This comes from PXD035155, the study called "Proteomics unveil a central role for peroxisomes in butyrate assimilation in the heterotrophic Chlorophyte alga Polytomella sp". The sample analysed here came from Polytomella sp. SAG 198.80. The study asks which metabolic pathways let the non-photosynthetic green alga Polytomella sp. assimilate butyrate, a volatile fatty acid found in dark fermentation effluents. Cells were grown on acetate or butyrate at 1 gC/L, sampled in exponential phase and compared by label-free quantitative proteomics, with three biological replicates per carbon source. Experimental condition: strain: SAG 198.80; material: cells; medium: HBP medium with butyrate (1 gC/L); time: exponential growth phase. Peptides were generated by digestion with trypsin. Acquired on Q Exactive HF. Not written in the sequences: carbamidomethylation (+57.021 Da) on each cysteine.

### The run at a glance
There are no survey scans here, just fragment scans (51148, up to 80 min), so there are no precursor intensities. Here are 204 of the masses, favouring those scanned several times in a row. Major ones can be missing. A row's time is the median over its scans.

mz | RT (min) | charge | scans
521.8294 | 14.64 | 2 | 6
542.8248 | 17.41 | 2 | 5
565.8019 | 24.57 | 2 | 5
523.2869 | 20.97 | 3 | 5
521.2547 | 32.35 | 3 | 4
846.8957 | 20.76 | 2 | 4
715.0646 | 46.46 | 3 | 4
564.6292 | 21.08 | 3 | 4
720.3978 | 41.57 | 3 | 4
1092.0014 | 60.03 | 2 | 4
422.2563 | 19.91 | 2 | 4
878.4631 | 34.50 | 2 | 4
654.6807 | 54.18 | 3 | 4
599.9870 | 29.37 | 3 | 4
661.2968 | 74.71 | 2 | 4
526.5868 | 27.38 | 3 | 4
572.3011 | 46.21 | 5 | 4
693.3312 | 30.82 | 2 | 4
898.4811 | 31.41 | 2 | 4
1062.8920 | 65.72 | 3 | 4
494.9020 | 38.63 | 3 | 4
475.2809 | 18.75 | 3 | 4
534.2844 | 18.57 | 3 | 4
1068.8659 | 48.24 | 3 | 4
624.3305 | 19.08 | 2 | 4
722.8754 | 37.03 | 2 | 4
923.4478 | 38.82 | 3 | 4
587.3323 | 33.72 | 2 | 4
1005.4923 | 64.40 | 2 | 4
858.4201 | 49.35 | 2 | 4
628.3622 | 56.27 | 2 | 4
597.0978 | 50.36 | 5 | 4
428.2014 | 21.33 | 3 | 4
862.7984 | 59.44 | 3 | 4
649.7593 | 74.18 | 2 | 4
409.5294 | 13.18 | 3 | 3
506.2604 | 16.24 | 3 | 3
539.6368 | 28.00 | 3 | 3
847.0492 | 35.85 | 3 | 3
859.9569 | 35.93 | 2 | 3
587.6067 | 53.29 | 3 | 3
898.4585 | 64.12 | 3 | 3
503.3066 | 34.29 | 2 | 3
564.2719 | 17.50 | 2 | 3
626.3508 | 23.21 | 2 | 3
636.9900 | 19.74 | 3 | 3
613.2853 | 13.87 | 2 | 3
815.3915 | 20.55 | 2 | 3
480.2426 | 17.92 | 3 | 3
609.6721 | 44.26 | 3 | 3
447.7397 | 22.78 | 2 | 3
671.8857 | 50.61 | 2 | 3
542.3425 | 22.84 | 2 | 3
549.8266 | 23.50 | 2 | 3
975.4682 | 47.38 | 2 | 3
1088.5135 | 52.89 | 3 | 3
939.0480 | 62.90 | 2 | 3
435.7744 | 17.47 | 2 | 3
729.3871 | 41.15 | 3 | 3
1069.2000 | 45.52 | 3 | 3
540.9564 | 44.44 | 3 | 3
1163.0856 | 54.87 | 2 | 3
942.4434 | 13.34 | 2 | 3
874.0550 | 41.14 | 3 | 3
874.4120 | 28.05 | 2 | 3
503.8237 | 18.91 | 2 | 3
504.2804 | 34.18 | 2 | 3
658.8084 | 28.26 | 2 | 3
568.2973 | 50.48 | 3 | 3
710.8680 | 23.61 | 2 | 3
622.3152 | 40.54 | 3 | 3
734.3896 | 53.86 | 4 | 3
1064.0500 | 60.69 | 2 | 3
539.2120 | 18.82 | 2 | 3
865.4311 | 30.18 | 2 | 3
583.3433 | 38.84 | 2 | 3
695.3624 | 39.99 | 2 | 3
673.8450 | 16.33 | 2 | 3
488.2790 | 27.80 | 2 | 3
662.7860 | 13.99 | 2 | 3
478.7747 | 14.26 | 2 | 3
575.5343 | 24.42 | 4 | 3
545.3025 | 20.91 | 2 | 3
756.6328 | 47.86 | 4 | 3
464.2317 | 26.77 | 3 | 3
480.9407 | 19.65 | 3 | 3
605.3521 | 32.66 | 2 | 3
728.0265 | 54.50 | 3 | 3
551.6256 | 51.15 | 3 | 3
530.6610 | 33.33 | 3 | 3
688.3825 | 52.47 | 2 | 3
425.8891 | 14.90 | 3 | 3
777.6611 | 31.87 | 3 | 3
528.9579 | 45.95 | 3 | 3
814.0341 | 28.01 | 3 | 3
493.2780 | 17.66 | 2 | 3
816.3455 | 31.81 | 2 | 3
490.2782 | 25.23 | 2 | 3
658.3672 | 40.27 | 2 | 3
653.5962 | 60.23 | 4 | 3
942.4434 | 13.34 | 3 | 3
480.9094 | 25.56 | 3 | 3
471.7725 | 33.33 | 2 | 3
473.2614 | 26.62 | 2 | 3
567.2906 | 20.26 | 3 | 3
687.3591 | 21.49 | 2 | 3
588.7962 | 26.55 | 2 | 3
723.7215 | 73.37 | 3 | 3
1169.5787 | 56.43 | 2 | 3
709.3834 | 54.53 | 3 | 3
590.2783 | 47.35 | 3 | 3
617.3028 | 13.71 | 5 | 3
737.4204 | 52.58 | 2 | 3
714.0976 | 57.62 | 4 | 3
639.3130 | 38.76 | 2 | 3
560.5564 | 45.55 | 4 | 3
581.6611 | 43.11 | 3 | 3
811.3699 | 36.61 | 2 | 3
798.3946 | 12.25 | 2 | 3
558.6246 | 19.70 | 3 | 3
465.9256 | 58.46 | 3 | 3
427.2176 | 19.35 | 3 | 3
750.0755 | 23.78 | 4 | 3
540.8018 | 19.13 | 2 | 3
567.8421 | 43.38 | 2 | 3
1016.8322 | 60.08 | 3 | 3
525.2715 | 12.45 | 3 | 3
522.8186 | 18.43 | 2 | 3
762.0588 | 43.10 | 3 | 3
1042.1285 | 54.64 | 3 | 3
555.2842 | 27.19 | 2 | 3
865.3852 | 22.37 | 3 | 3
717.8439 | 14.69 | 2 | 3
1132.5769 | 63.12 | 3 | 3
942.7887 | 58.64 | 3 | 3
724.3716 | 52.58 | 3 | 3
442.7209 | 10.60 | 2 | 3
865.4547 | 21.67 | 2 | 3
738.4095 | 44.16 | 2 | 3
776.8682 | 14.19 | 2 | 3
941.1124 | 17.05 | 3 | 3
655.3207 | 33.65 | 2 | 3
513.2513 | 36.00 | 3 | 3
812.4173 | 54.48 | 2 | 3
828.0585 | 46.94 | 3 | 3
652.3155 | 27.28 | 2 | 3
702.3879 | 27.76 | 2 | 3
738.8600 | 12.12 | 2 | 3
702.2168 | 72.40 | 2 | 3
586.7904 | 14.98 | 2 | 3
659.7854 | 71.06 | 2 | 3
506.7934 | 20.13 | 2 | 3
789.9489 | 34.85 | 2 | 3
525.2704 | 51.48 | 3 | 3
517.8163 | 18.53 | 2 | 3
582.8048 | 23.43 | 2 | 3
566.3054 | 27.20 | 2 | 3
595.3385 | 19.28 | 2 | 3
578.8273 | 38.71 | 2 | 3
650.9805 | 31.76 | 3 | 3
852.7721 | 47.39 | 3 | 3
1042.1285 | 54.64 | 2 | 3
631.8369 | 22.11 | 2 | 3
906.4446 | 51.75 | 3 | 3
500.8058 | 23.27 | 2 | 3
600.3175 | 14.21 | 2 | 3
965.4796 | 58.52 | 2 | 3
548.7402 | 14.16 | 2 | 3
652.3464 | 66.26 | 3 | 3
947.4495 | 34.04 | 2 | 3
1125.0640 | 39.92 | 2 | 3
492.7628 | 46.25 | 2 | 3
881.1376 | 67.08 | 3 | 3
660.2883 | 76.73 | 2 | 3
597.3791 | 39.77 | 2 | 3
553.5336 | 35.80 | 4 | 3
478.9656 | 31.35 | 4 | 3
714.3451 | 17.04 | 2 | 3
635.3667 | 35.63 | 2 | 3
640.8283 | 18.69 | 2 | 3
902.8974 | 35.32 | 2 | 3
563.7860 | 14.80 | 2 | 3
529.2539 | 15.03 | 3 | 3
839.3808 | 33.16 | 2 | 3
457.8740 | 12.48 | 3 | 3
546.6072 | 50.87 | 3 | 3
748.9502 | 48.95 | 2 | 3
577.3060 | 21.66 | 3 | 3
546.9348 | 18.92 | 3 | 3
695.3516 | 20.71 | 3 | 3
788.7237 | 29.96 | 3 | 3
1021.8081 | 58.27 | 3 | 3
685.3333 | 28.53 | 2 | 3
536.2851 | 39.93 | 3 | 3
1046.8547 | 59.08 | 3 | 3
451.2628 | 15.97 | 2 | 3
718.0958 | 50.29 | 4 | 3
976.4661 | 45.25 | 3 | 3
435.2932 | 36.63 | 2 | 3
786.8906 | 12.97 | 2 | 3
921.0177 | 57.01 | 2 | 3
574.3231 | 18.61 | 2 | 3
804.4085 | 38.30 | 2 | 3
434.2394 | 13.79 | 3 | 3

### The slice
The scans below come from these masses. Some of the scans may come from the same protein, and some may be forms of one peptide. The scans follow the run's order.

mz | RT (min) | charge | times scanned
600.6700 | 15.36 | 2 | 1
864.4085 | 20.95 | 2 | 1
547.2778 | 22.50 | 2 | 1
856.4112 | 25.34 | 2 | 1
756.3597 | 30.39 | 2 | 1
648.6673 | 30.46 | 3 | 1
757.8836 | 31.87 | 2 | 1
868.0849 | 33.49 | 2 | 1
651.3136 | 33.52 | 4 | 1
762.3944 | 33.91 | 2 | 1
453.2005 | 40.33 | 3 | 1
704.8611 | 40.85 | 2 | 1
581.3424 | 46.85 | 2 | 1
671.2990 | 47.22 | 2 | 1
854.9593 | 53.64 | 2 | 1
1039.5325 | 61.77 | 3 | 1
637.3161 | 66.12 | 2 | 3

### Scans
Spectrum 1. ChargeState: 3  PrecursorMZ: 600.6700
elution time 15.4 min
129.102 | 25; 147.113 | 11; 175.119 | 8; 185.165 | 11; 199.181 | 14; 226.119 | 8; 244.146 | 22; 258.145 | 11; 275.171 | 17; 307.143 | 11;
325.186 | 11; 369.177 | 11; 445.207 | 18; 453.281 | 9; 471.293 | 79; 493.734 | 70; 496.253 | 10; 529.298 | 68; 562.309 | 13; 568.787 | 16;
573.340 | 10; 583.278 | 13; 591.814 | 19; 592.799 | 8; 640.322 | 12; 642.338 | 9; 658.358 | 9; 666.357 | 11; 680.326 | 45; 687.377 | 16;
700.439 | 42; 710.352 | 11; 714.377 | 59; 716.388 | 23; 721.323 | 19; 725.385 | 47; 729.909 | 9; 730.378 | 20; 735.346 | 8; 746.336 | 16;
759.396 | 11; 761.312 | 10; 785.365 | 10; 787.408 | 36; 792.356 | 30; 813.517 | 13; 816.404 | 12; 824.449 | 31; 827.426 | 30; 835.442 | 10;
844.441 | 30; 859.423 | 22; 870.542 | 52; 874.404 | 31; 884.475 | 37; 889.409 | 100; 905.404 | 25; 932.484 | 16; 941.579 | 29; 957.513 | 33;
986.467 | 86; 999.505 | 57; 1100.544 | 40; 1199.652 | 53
Peptide call: ILDKMEEAGLTKPVQK
Probability: 99%
Not ruled out: none found
Explained peaks:
mz,ion
129.102,y1-H2O
147.113,y1
199.181,a2
258.145,y2-NH3
275.171,y2
325.186,internal-PVQ
453.281,y4-H2O
471.293,y4
591.814,y11-NH3++
592.799,b11-NH3++
700.439,y6
729.909,y13++
730.378,b6
787.408,y14++
813.517,y7
835.442,y15-NH3++
859.423,b7
870.542,y8
941.579,y9
1199.652,y11

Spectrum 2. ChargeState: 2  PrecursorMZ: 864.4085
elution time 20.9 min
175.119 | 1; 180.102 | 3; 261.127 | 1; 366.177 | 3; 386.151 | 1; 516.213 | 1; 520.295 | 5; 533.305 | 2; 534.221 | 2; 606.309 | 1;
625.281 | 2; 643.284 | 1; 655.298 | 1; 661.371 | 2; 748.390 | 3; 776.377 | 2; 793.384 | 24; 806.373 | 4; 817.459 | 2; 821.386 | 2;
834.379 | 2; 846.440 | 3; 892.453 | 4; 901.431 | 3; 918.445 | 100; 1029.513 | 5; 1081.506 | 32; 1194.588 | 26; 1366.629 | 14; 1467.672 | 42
Peptide call: LM[Oxidation]TGDLYPCQGTVTR
Probability: 99%
Not ruled out: none found
Explained peaks:
mz,ion
175.119,y1
261.127,b2
386.151,internal-PCQ
516.213,b5-H2O
533.305,y5
534.221,b5
643.284,internal-PCQGTV
661.371,y6
821.386,y7
901.431,y8-NH3
918.445,y8
1081.506,y9
1194.588,y10
1366.629,y12
1467.672,y13
Probable co-eluting peptide: LFSEGYHVPAGETYR (2+), giving y7 793.384, b7 834.379, y8 892.453, y9 1029.513

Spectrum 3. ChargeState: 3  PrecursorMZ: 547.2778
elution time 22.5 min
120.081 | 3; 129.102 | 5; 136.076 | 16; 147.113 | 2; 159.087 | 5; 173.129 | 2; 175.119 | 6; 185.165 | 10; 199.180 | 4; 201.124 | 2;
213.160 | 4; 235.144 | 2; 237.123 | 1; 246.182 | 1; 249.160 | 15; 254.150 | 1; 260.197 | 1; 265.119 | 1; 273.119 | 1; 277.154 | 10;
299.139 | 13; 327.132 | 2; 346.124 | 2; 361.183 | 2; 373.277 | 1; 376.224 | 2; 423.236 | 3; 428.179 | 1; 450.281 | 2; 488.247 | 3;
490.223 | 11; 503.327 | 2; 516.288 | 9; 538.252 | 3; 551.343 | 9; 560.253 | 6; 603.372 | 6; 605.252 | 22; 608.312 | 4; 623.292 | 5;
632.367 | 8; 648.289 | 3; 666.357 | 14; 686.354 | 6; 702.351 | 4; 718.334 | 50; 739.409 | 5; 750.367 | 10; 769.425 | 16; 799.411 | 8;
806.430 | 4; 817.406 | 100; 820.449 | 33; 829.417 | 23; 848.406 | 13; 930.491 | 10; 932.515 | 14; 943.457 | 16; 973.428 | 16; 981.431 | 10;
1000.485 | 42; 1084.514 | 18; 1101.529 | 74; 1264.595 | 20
Peptide call: LVYYTGNYDTFRK
Probability: 99%
Not ruled out: none found
Explained peaks:
mz,ion
120.081,imm F
129.102,y1-H2O
136.076,imm Y
147.113,y1
185.165,a2
213.160,b2
273.119,internal-TGN
376.224,b3
428.179,internal-YYT
450.281,y3
666.357,y5
829.417,y6
943.457,y7
1000.485,y8
1084.514,y9-NH3
1101.529,y9
1264.595,y10

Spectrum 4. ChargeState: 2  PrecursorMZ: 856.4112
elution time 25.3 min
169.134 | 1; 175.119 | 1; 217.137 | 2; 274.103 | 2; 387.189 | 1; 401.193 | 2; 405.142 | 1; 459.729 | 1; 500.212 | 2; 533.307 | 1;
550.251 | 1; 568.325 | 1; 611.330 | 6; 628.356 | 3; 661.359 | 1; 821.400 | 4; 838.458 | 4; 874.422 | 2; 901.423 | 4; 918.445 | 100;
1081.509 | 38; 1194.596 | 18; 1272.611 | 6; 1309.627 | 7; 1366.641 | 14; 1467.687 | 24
Against scan 2, the neutral mass is about 15.99 Da lighter. Recurring here: that scan's y5, y6, y7, y8, y9, y10, y12 and y13.
Peptide call: LMTGDLYPCQGTVTR
Probability: 99%
Not ruled out: none found
Explained peaks:
mz,ion
175.119,y1
217.137,a2
274.103,internal-TGD
387.189,internal-TGDL
405.142,internal-MTGD
459.729,y8++
500.212,b5-H2O
533.307,y5
661.359,y6
821.400,y7
901.423,y8-NH3
918.445,y8
1081.509,y9
1194.596,y10
1309.627,y11
1366.641,y12
1467.687,y13

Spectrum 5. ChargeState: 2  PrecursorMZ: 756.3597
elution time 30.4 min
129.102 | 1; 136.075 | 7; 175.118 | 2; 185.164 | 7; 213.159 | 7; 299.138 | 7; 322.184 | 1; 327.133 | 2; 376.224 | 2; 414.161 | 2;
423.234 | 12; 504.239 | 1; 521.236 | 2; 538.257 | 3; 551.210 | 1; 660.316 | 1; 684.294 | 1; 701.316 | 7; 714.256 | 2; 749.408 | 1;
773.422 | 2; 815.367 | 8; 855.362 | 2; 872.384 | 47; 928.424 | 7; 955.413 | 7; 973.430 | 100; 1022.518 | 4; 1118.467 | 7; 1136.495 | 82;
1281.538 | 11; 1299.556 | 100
Compared with scan 3, the neutral mass is about 128.11 Da lighter. Shared peaks include that scan's b2 and b3. Shifted by that mass: scan 3's y5 to 538.257 (y4 here), y6 to 701.316 (y5 here), y7 to 815.367 (y6 here), y8 to 872.384 (y7 here), y9 to 973.430 (y8 here).
Peptide call: LVYYTGNYDTFR
Probability: 99%
Not ruled out: none found
Explained peaks:
mz,ion
136.075,imm Y
175.118,y1
185.164,a2
213.159,b2
299.138,internal-YY-CO
322.184,y2
327.133,internal-YY
376.224,b3
423.234,y3
521.236,y4-NH3
538.257,y4
684.294,y5-NH3
701.316,y5
815.367,y6
855.362,y7-NH3
872.384,y7
955.413,y8-H2O
973.430,y8
1136.495,y9
1281.538,y10-H2O
1299.556,y10

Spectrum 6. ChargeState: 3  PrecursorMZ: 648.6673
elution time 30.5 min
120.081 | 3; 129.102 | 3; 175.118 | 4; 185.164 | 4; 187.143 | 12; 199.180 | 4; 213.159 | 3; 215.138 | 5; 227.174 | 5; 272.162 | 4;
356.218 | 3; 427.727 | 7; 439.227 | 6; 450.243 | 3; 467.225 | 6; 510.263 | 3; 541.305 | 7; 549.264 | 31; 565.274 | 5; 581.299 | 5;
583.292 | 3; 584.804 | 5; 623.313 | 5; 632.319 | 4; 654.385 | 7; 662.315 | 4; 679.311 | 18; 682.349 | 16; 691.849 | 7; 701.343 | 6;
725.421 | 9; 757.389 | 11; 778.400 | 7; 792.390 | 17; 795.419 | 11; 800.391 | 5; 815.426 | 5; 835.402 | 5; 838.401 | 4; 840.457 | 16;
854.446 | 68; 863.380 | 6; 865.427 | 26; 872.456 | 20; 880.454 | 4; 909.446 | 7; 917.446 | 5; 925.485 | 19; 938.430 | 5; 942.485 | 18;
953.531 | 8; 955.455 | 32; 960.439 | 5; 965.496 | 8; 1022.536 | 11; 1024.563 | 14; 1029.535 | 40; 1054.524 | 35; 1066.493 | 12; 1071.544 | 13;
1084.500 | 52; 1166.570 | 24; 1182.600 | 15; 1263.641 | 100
Peptide call: TIITDHPHSFITAFSTR
Probability: 99%
Not ruled out: none found
Explained peaks:
mz,ion
120.081,imm F
175.118,y1
187.143,a2
215.138,b2
467.225,internal-ITDH
510.263,y4
581.299,y5
623.313,y11-H2O++
632.319,y11++
682.349,y6
691.849,y12-H2O++
778.400,b7
795.419,y7
800.391,y14-NH3++
865.427,y15++
925.485,y8-NH3
942.485,y8
1029.535,y9
1166.570,y10
1263.641,y11

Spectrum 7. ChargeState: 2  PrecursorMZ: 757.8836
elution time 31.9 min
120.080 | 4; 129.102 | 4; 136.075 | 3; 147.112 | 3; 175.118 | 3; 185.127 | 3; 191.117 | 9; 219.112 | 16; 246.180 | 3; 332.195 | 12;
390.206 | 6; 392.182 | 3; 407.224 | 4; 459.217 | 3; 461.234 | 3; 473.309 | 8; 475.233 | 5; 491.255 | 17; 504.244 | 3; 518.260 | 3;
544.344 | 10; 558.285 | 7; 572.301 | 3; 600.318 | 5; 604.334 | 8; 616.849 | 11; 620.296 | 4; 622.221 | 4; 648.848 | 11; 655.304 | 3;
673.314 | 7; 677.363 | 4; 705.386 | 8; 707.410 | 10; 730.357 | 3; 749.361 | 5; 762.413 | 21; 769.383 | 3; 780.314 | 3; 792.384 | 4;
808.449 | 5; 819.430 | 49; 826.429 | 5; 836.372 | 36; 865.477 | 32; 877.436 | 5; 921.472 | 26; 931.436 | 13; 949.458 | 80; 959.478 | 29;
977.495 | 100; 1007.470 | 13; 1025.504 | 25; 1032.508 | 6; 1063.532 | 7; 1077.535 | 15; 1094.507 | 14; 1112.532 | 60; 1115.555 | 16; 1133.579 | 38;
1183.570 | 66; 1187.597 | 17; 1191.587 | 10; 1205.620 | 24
Peptide call: AFIASCGTYANLVK
Probability: 99%
Not ruled out: none found
Explained peaks:
mz,ion
120.080,imm F
129.102,y1-H2O
136.075,imm Y
147.112,y1
191.117,a2
219.112,b2
246.180,y2
332.195,b3
473.309,y4
504.244,y9-H2O++
544.344,y5
707.410,y6
749.361,precursor-NH3++
808.449,y7
865.477,y8
1025.504,y9
1112.532,y10
1183.570,y11

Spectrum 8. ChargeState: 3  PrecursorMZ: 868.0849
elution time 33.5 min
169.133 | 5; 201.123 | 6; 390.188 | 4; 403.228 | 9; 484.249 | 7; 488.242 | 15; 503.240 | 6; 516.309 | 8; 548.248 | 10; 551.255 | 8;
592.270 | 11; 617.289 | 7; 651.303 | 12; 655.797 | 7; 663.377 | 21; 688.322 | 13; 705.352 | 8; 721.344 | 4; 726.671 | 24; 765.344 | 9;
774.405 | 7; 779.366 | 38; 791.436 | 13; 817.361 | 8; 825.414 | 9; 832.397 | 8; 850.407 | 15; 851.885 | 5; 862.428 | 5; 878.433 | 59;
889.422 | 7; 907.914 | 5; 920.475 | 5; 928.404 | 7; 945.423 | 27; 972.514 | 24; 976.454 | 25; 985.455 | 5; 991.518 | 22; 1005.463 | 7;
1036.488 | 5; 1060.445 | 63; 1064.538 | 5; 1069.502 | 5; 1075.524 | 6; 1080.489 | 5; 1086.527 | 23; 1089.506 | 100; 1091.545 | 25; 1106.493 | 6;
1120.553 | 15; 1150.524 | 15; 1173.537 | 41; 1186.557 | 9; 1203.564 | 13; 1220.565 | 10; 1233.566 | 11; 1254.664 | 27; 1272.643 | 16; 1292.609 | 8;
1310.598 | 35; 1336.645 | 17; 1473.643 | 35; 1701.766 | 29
Peptide call: EVPVPEHLDIYHLDQEAEPTDR
Probability: 99%
Not ruled out: none found
Explained peaks:
mz,ion
201.123,a2
488.242,y4
592.270,internal-PEHLD
617.289,y5
655.797,y11++
688.322,y6
705.352,internal-PEHLDI
817.361,y7
907.914,y15++
928.404,y8-NH3
945.423,y8
976.454,y16++
1060.445,y9
1080.489,y18-H2O++
1089.506,y18++
1173.537,y10
1310.598,y11
1473.643,y12
1701.766,y14

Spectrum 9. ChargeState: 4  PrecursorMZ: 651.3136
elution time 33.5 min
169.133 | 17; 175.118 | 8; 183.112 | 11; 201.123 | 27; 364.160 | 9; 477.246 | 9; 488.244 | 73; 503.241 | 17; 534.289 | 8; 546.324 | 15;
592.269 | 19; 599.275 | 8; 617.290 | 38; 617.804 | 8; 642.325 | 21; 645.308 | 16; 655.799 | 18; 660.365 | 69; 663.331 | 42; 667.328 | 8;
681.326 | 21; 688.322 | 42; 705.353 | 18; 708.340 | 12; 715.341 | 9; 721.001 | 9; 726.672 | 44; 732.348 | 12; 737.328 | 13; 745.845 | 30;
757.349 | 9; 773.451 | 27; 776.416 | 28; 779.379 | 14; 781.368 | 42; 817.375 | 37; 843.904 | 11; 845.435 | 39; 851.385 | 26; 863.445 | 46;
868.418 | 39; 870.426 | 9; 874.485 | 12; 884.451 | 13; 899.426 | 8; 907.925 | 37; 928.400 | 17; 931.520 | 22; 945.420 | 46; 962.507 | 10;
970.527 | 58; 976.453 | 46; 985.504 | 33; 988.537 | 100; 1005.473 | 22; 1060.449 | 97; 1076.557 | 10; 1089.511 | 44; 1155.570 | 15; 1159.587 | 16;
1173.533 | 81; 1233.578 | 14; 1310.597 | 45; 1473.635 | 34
The same neutral mass as scan 8, in a different charge state and at about the same time. Recurring here: scan 8's y9, y10, y11, y11++, y12, y15++, y16++ and y18++.
Peptide call: EVPVPEHLDIYHLDQEAEPTDR
Probability: 99%
Not ruled out: none found
Explained peaks:
mz,ion
175.118,y1
201.123,a2
364.160,internal-PEH
477.246,b12+++
488.244,y4
592.269,internal-PEHLD
599.275,y5-H2O
617.290,y5
655.799,y11++
688.322,y6
705.353,internal-PEHLDI
726.672,y18+++
737.328,y12++
817.375,y7
851.385,y14++
899.426,y15-NH3++
907.925,y15++
928.400,y8-NH3
945.420,y8
976.453,y16++
1060.449,y9
1089.511,y18++
1173.533,y10
1310.597,y11
1473.635,y12
Probable co-eluting peptide: KYELEISVGGTINAQSLK (3+), giving b4 534.289, y5 546.324, y6 660.365, b5 663.331, y7 773.451, b6 776.416, b7 863.445, y9 931.520, y10 988.537, b10 1076.557

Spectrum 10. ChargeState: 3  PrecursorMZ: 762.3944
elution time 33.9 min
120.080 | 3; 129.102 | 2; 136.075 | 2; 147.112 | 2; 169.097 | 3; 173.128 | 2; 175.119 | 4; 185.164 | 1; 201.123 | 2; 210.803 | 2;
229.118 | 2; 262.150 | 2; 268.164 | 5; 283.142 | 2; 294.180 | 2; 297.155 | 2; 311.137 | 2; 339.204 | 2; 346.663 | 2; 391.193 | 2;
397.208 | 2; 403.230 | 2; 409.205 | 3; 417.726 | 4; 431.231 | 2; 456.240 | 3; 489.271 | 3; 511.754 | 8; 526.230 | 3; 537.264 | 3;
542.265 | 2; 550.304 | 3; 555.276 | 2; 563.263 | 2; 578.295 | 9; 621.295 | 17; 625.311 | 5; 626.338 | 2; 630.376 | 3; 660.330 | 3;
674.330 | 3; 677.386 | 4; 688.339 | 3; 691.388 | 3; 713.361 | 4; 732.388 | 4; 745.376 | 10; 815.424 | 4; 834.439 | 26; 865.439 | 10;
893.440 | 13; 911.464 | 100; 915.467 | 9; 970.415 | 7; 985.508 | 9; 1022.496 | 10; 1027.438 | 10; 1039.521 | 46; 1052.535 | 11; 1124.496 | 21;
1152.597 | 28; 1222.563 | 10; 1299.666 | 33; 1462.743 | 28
Peptide call: EPLSQPAVYFIQPTSHSINR at M+1
Probability: 99%
Not ruled out: none found
Explained peaks:
mz,ion
120.080,imm F
136.075,imm Y
169.097,internal-PA
173.128,internal-LS-CO
175.119,y1
201.123,internal-LS
268.164,internal-PAV
283.142,internal-YF-CO
297.155,internal-QPA
311.137,internal-YF
339.204,internal-IQP
409.205,b4-H2O
456.240,y8++
489.271,y4
511.754,y9-NH3++
537.264,b5-H2O
555.276,b5
578.295,internal-PAVYF
626.338,y5
713.361,y6
865.439,y15++
893.440,y8-H2O
911.464,y8
985.508,b9
1022.496,y9-NH3
1039.521,y9
1152.597,y10
1299.666,y11
1462.743,y12

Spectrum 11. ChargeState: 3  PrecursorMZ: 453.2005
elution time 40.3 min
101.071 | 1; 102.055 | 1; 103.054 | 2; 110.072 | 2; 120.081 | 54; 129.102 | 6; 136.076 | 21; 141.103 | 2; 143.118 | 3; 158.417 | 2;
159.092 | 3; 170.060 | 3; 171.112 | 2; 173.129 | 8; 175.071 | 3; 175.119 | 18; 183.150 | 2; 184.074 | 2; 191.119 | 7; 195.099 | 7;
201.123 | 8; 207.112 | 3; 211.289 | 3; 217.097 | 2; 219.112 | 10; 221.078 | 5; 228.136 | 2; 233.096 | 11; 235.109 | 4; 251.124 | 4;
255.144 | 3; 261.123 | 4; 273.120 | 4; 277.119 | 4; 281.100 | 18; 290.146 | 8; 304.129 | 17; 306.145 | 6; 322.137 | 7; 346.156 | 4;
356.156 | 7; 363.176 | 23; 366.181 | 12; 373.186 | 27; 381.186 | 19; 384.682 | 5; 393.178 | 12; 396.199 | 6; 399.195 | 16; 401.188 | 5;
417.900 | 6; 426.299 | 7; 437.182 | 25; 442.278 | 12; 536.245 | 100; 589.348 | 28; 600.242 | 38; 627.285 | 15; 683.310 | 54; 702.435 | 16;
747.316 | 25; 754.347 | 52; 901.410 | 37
Peptide call: SSFAFAFYM[Oxidation]DR
Probability: 99%
Not ruled out: none found
Explained peaks:
mz,ion
120.081,imm F
136.076,imm Y
175.071,b2
175.119,y1
273.120,y2-NH3
290.146,y2
304.129,b3-H2O
306.145,internal-SFA
322.137,b3
346.156,y8+++
366.181,internal-FAF
373.186,y3-CH4SO
393.178,b4
437.182,y3
536.245,y4-CH4SO
600.242,y4
683.310,y5-CH4SO
747.316,y5
754.347,y6-CH4SO

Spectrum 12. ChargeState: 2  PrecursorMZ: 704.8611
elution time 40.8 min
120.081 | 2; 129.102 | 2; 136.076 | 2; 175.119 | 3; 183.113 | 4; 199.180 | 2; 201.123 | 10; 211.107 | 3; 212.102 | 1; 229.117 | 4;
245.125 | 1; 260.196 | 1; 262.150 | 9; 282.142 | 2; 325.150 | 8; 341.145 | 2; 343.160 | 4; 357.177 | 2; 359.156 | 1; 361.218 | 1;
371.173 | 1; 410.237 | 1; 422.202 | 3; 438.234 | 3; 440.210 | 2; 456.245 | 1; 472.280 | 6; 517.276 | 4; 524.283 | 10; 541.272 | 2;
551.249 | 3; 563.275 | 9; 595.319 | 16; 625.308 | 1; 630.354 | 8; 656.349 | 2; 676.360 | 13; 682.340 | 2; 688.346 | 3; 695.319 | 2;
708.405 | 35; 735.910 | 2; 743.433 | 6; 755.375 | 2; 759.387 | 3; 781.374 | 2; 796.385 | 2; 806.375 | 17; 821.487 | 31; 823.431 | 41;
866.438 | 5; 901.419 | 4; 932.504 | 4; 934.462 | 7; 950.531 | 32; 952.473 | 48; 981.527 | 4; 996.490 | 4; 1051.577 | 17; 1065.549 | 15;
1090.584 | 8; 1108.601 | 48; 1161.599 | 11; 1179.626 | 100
Peptide call: EVNLEFLSVDSR at M+1
Probability: 98%
Not ruled out: none found
Explained peaks:
mz,ion
120.081,imm F
175.119,y1
201.123,a2
211.107,b2-H2O
229.117,b2
245.125,y2-NH3
262.150,y2
325.150,b3-H2O
343.160,b3
357.177,internal-NLE
438.234,b4-H2O
456.245,b4
563.275,y5
676.360,y6
823.431,y7
934.462,y8-H2O
952.473,y8
1065.549,y9
1161.599,y10-H2O

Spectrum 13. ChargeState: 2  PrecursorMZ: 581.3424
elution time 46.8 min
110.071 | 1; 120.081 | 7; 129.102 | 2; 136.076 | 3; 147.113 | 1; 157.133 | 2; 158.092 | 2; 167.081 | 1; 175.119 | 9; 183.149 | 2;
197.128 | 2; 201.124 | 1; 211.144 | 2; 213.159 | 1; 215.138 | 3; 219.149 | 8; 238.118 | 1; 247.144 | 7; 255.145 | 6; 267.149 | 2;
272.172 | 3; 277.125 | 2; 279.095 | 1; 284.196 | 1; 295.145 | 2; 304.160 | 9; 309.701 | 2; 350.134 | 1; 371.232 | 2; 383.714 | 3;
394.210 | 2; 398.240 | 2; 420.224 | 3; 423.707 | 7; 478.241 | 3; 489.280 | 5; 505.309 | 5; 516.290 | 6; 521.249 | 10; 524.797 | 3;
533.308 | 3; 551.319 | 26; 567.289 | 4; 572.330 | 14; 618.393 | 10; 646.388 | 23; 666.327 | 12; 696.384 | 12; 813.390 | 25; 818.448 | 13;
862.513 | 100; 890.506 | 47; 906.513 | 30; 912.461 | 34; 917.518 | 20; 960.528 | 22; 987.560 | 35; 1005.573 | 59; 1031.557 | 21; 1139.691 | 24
Peptide call: no confident match

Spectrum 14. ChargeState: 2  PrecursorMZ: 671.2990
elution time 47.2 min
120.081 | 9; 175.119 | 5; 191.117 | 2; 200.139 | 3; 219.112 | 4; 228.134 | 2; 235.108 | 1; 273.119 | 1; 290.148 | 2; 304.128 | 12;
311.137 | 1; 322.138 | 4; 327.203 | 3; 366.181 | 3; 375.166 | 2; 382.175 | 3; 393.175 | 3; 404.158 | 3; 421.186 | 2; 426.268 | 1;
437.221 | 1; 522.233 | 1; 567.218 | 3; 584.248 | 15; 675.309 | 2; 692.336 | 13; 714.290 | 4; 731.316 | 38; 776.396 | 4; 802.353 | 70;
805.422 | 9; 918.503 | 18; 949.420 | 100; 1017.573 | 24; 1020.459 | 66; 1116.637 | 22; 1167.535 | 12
Relative to scan 11, the neutral mass is about 16.00 Da lighter. Shared peaks include that scan's b3, b4, y1 and y2. Moved by the same mass: that scan's y3 to 421.186, y4 to 584.248, y5 to 731.316.
Peptide call: SSFAFAFYMDR
Probability: 99%
Not ruled out: none found
Explained peaks:
mz,ion
120.081,imm F
175.119,y1
191.117,internal-FA-CO
219.112,internal-FA
235.108,internal-SF
273.119,y2-NH3
290.148,y2
304.128,b3-H2O
311.137,internal-FY
322.138,b3
366.181,internal-FAF
375.166,b4-H2O
382.175,internal-AFY
393.175,b4
404.158,y3-NH3
421.186,y3
522.233,b5-H2O
567.218,y4-NH3
584.248,y4
714.290,y5-NH3
731.316,y5
802.353,y6
949.420,y7
1020.459,y8
1167.535,y9

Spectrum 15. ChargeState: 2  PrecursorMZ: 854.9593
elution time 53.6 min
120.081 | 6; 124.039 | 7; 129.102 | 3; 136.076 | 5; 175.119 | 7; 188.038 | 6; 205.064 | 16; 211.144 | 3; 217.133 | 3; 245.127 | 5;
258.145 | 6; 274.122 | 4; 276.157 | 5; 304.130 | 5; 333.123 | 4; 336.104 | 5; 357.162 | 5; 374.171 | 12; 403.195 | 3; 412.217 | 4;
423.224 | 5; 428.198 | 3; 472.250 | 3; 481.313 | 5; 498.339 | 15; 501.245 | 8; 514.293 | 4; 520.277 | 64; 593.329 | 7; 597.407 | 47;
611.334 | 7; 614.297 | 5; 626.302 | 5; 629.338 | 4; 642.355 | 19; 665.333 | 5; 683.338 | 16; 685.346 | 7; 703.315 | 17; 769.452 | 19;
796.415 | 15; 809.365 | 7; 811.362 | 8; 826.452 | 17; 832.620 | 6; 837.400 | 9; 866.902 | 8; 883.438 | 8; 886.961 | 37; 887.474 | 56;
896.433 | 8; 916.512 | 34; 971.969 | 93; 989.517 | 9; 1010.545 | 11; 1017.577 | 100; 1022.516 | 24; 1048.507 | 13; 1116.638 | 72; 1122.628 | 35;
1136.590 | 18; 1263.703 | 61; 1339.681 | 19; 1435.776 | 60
Peptide call: ICTAFVTFGDVPIIR
Probability: 99%
Not ruled out: none found
Explained peaks:
mz,ion
120.081,imm F
175.119,y1
274.122,b2
333.123,internal-CTA
357.162,b3-H2O
428.198,b4-H2O
481.313,y4-NH3
498.339,y4
597.407,y5
769.452,y7
916.512,y8
1017.577,y9
1116.638,y10
1263.703,y11
1435.776,y13

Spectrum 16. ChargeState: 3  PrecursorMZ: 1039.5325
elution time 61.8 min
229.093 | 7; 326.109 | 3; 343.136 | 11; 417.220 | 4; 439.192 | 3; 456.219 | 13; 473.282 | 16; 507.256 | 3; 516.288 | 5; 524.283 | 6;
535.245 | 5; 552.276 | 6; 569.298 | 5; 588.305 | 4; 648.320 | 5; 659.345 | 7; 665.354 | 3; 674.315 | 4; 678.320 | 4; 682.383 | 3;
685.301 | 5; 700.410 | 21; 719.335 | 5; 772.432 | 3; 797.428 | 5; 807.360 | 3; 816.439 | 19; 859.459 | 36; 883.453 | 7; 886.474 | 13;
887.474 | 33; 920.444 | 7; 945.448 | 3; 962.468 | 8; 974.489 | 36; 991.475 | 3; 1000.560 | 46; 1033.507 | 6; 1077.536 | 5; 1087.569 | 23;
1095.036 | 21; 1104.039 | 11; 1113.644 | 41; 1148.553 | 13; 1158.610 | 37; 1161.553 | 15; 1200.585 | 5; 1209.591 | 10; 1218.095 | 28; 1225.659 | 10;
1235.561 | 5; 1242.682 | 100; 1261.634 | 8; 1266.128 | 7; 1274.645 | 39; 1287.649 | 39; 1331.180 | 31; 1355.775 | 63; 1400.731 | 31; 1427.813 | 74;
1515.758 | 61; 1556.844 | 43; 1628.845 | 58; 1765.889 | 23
Peptide call: NNNLLLLDEPTNHLDIEAIDSLADAINR
Probability: 99%
Not ruled out: none found
Explained peaks:
mz,ion
229.093,b2
326.109,b3-NH3
343.136,b3
439.192,b4-NH3
456.219,b4
473.282,y4
552.276,b5-NH3
569.298,b5
588.305,y5
659.345,y6
665.354,b6-NH3
678.320,internal-PTNHLD
682.383,b6
772.432,y7
859.459,y8
883.453,y16++
974.489,y9
1087.569,y10
1095.036,y20-H2O++
1104.039,y20++
1158.610,y11
1161.553,y21++
1209.591,y22-NH3++
1218.095,y22++
1266.128,y23-NH3++
1274.645,y23++
1287.649,y12
1331.180,y24++
1400.731,y13
1515.758,y14
1628.845,y15
1765.889,y16

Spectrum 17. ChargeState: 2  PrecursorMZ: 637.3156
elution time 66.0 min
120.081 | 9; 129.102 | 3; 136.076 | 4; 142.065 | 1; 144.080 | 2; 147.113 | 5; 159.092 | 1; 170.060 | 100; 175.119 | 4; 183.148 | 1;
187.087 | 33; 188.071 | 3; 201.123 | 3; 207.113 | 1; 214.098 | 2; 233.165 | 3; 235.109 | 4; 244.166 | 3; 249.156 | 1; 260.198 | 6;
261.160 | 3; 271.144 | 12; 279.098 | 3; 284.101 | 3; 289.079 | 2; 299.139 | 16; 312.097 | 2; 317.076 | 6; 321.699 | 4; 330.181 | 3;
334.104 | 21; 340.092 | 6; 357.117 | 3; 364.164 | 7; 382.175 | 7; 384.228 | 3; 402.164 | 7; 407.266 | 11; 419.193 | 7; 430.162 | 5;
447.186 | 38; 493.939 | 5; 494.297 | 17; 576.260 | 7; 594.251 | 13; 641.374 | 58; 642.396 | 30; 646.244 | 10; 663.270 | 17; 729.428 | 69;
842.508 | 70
Peptide call: unassigned

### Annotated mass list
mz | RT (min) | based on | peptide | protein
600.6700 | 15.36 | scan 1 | ILDKMEEAGLTKPVQK | ABC transporter domain-containing protein (A0A7S0UP19)
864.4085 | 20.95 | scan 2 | LM[Oxidation]TGDLYPCQGTVTR | ABC transporter domain-containing protein (A0A7S0UP19)
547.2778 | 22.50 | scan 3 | LVYYTGNYDTFRK | ABC transporter domain-containing protein (A0A7S0UP19)
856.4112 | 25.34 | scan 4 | LMTGDLYPCQGTVTR | ABC transporter domain-containing protein (A0A7S0UP19)
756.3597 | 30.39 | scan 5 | LVYYTGNYDTFR | ABC transporter domain-containing protein (A0A7S0UP19)
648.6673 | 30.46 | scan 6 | TIITDHPHSFITAFSTR | Uncharacterized protein (A0A7S0UQ57)
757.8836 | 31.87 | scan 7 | AFIASCGTYANLVK | ABC transporter domain-containing protein (A0A7S0UP19)
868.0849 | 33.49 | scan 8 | EVPVPEHLDIYHLDQEAEPTDR | ABC transporter domain-containing protein (A0A7S0UP19)
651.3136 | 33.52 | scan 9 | EVPVPEHLDIYHLDQEAEPTDR | ABC transporter domain-containing protein (A0A7S0UP19)
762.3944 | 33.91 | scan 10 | EPLSQPAVYFIQPTSHSINR at M+1 | Uncharacterized protein (A0A7S0UQ57)
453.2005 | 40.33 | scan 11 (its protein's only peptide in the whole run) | SSFAFAFYM[Oxidation]DR | Tr-type G domain-containing protein (A0A7S0UNV2) (rests on one peptide)
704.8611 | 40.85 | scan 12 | EVNLEFLSVDSR at M+1 | Uncharacterized protein (A0A7S0UQ57)
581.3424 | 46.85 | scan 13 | unknown | -
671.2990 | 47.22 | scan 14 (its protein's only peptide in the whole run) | SSFAFAFYMDR | Tr-type G domain-containing protein (A0A7S0UNV2) (rests on one peptide)
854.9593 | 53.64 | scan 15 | ICTAFVTFGDVPIIR | Uncharacterized protein (A0A7S0UQ57)
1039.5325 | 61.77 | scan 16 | NNNLLLLDEPTNHLDIEAIDSLADAINR | ABC transporter domain-containing protein (A0A7S0UP19)
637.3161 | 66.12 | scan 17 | unknown | -

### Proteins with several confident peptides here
- Scans 1, 2, 3, 4, 5, 7, 8, 9 and 16: 7 peptides of ABC transporter domain-containing protein (PPAR00522_LOCUS490, A0A7S0UP19, Polytomella parva). These scans cover residues 109-130, 279-291, 316-329, 337-352, 418-432 and 514-541 of its 600 residues.
- Scans 6, 10, 12 and 15: 4 peptides of Uncharacterized protein (PPAR00522_LOCUS1545, A0A7S0UQ57, Polytomella parva). These scans cover residues 66-85, 131-159 and 178-192 of its 644 residues.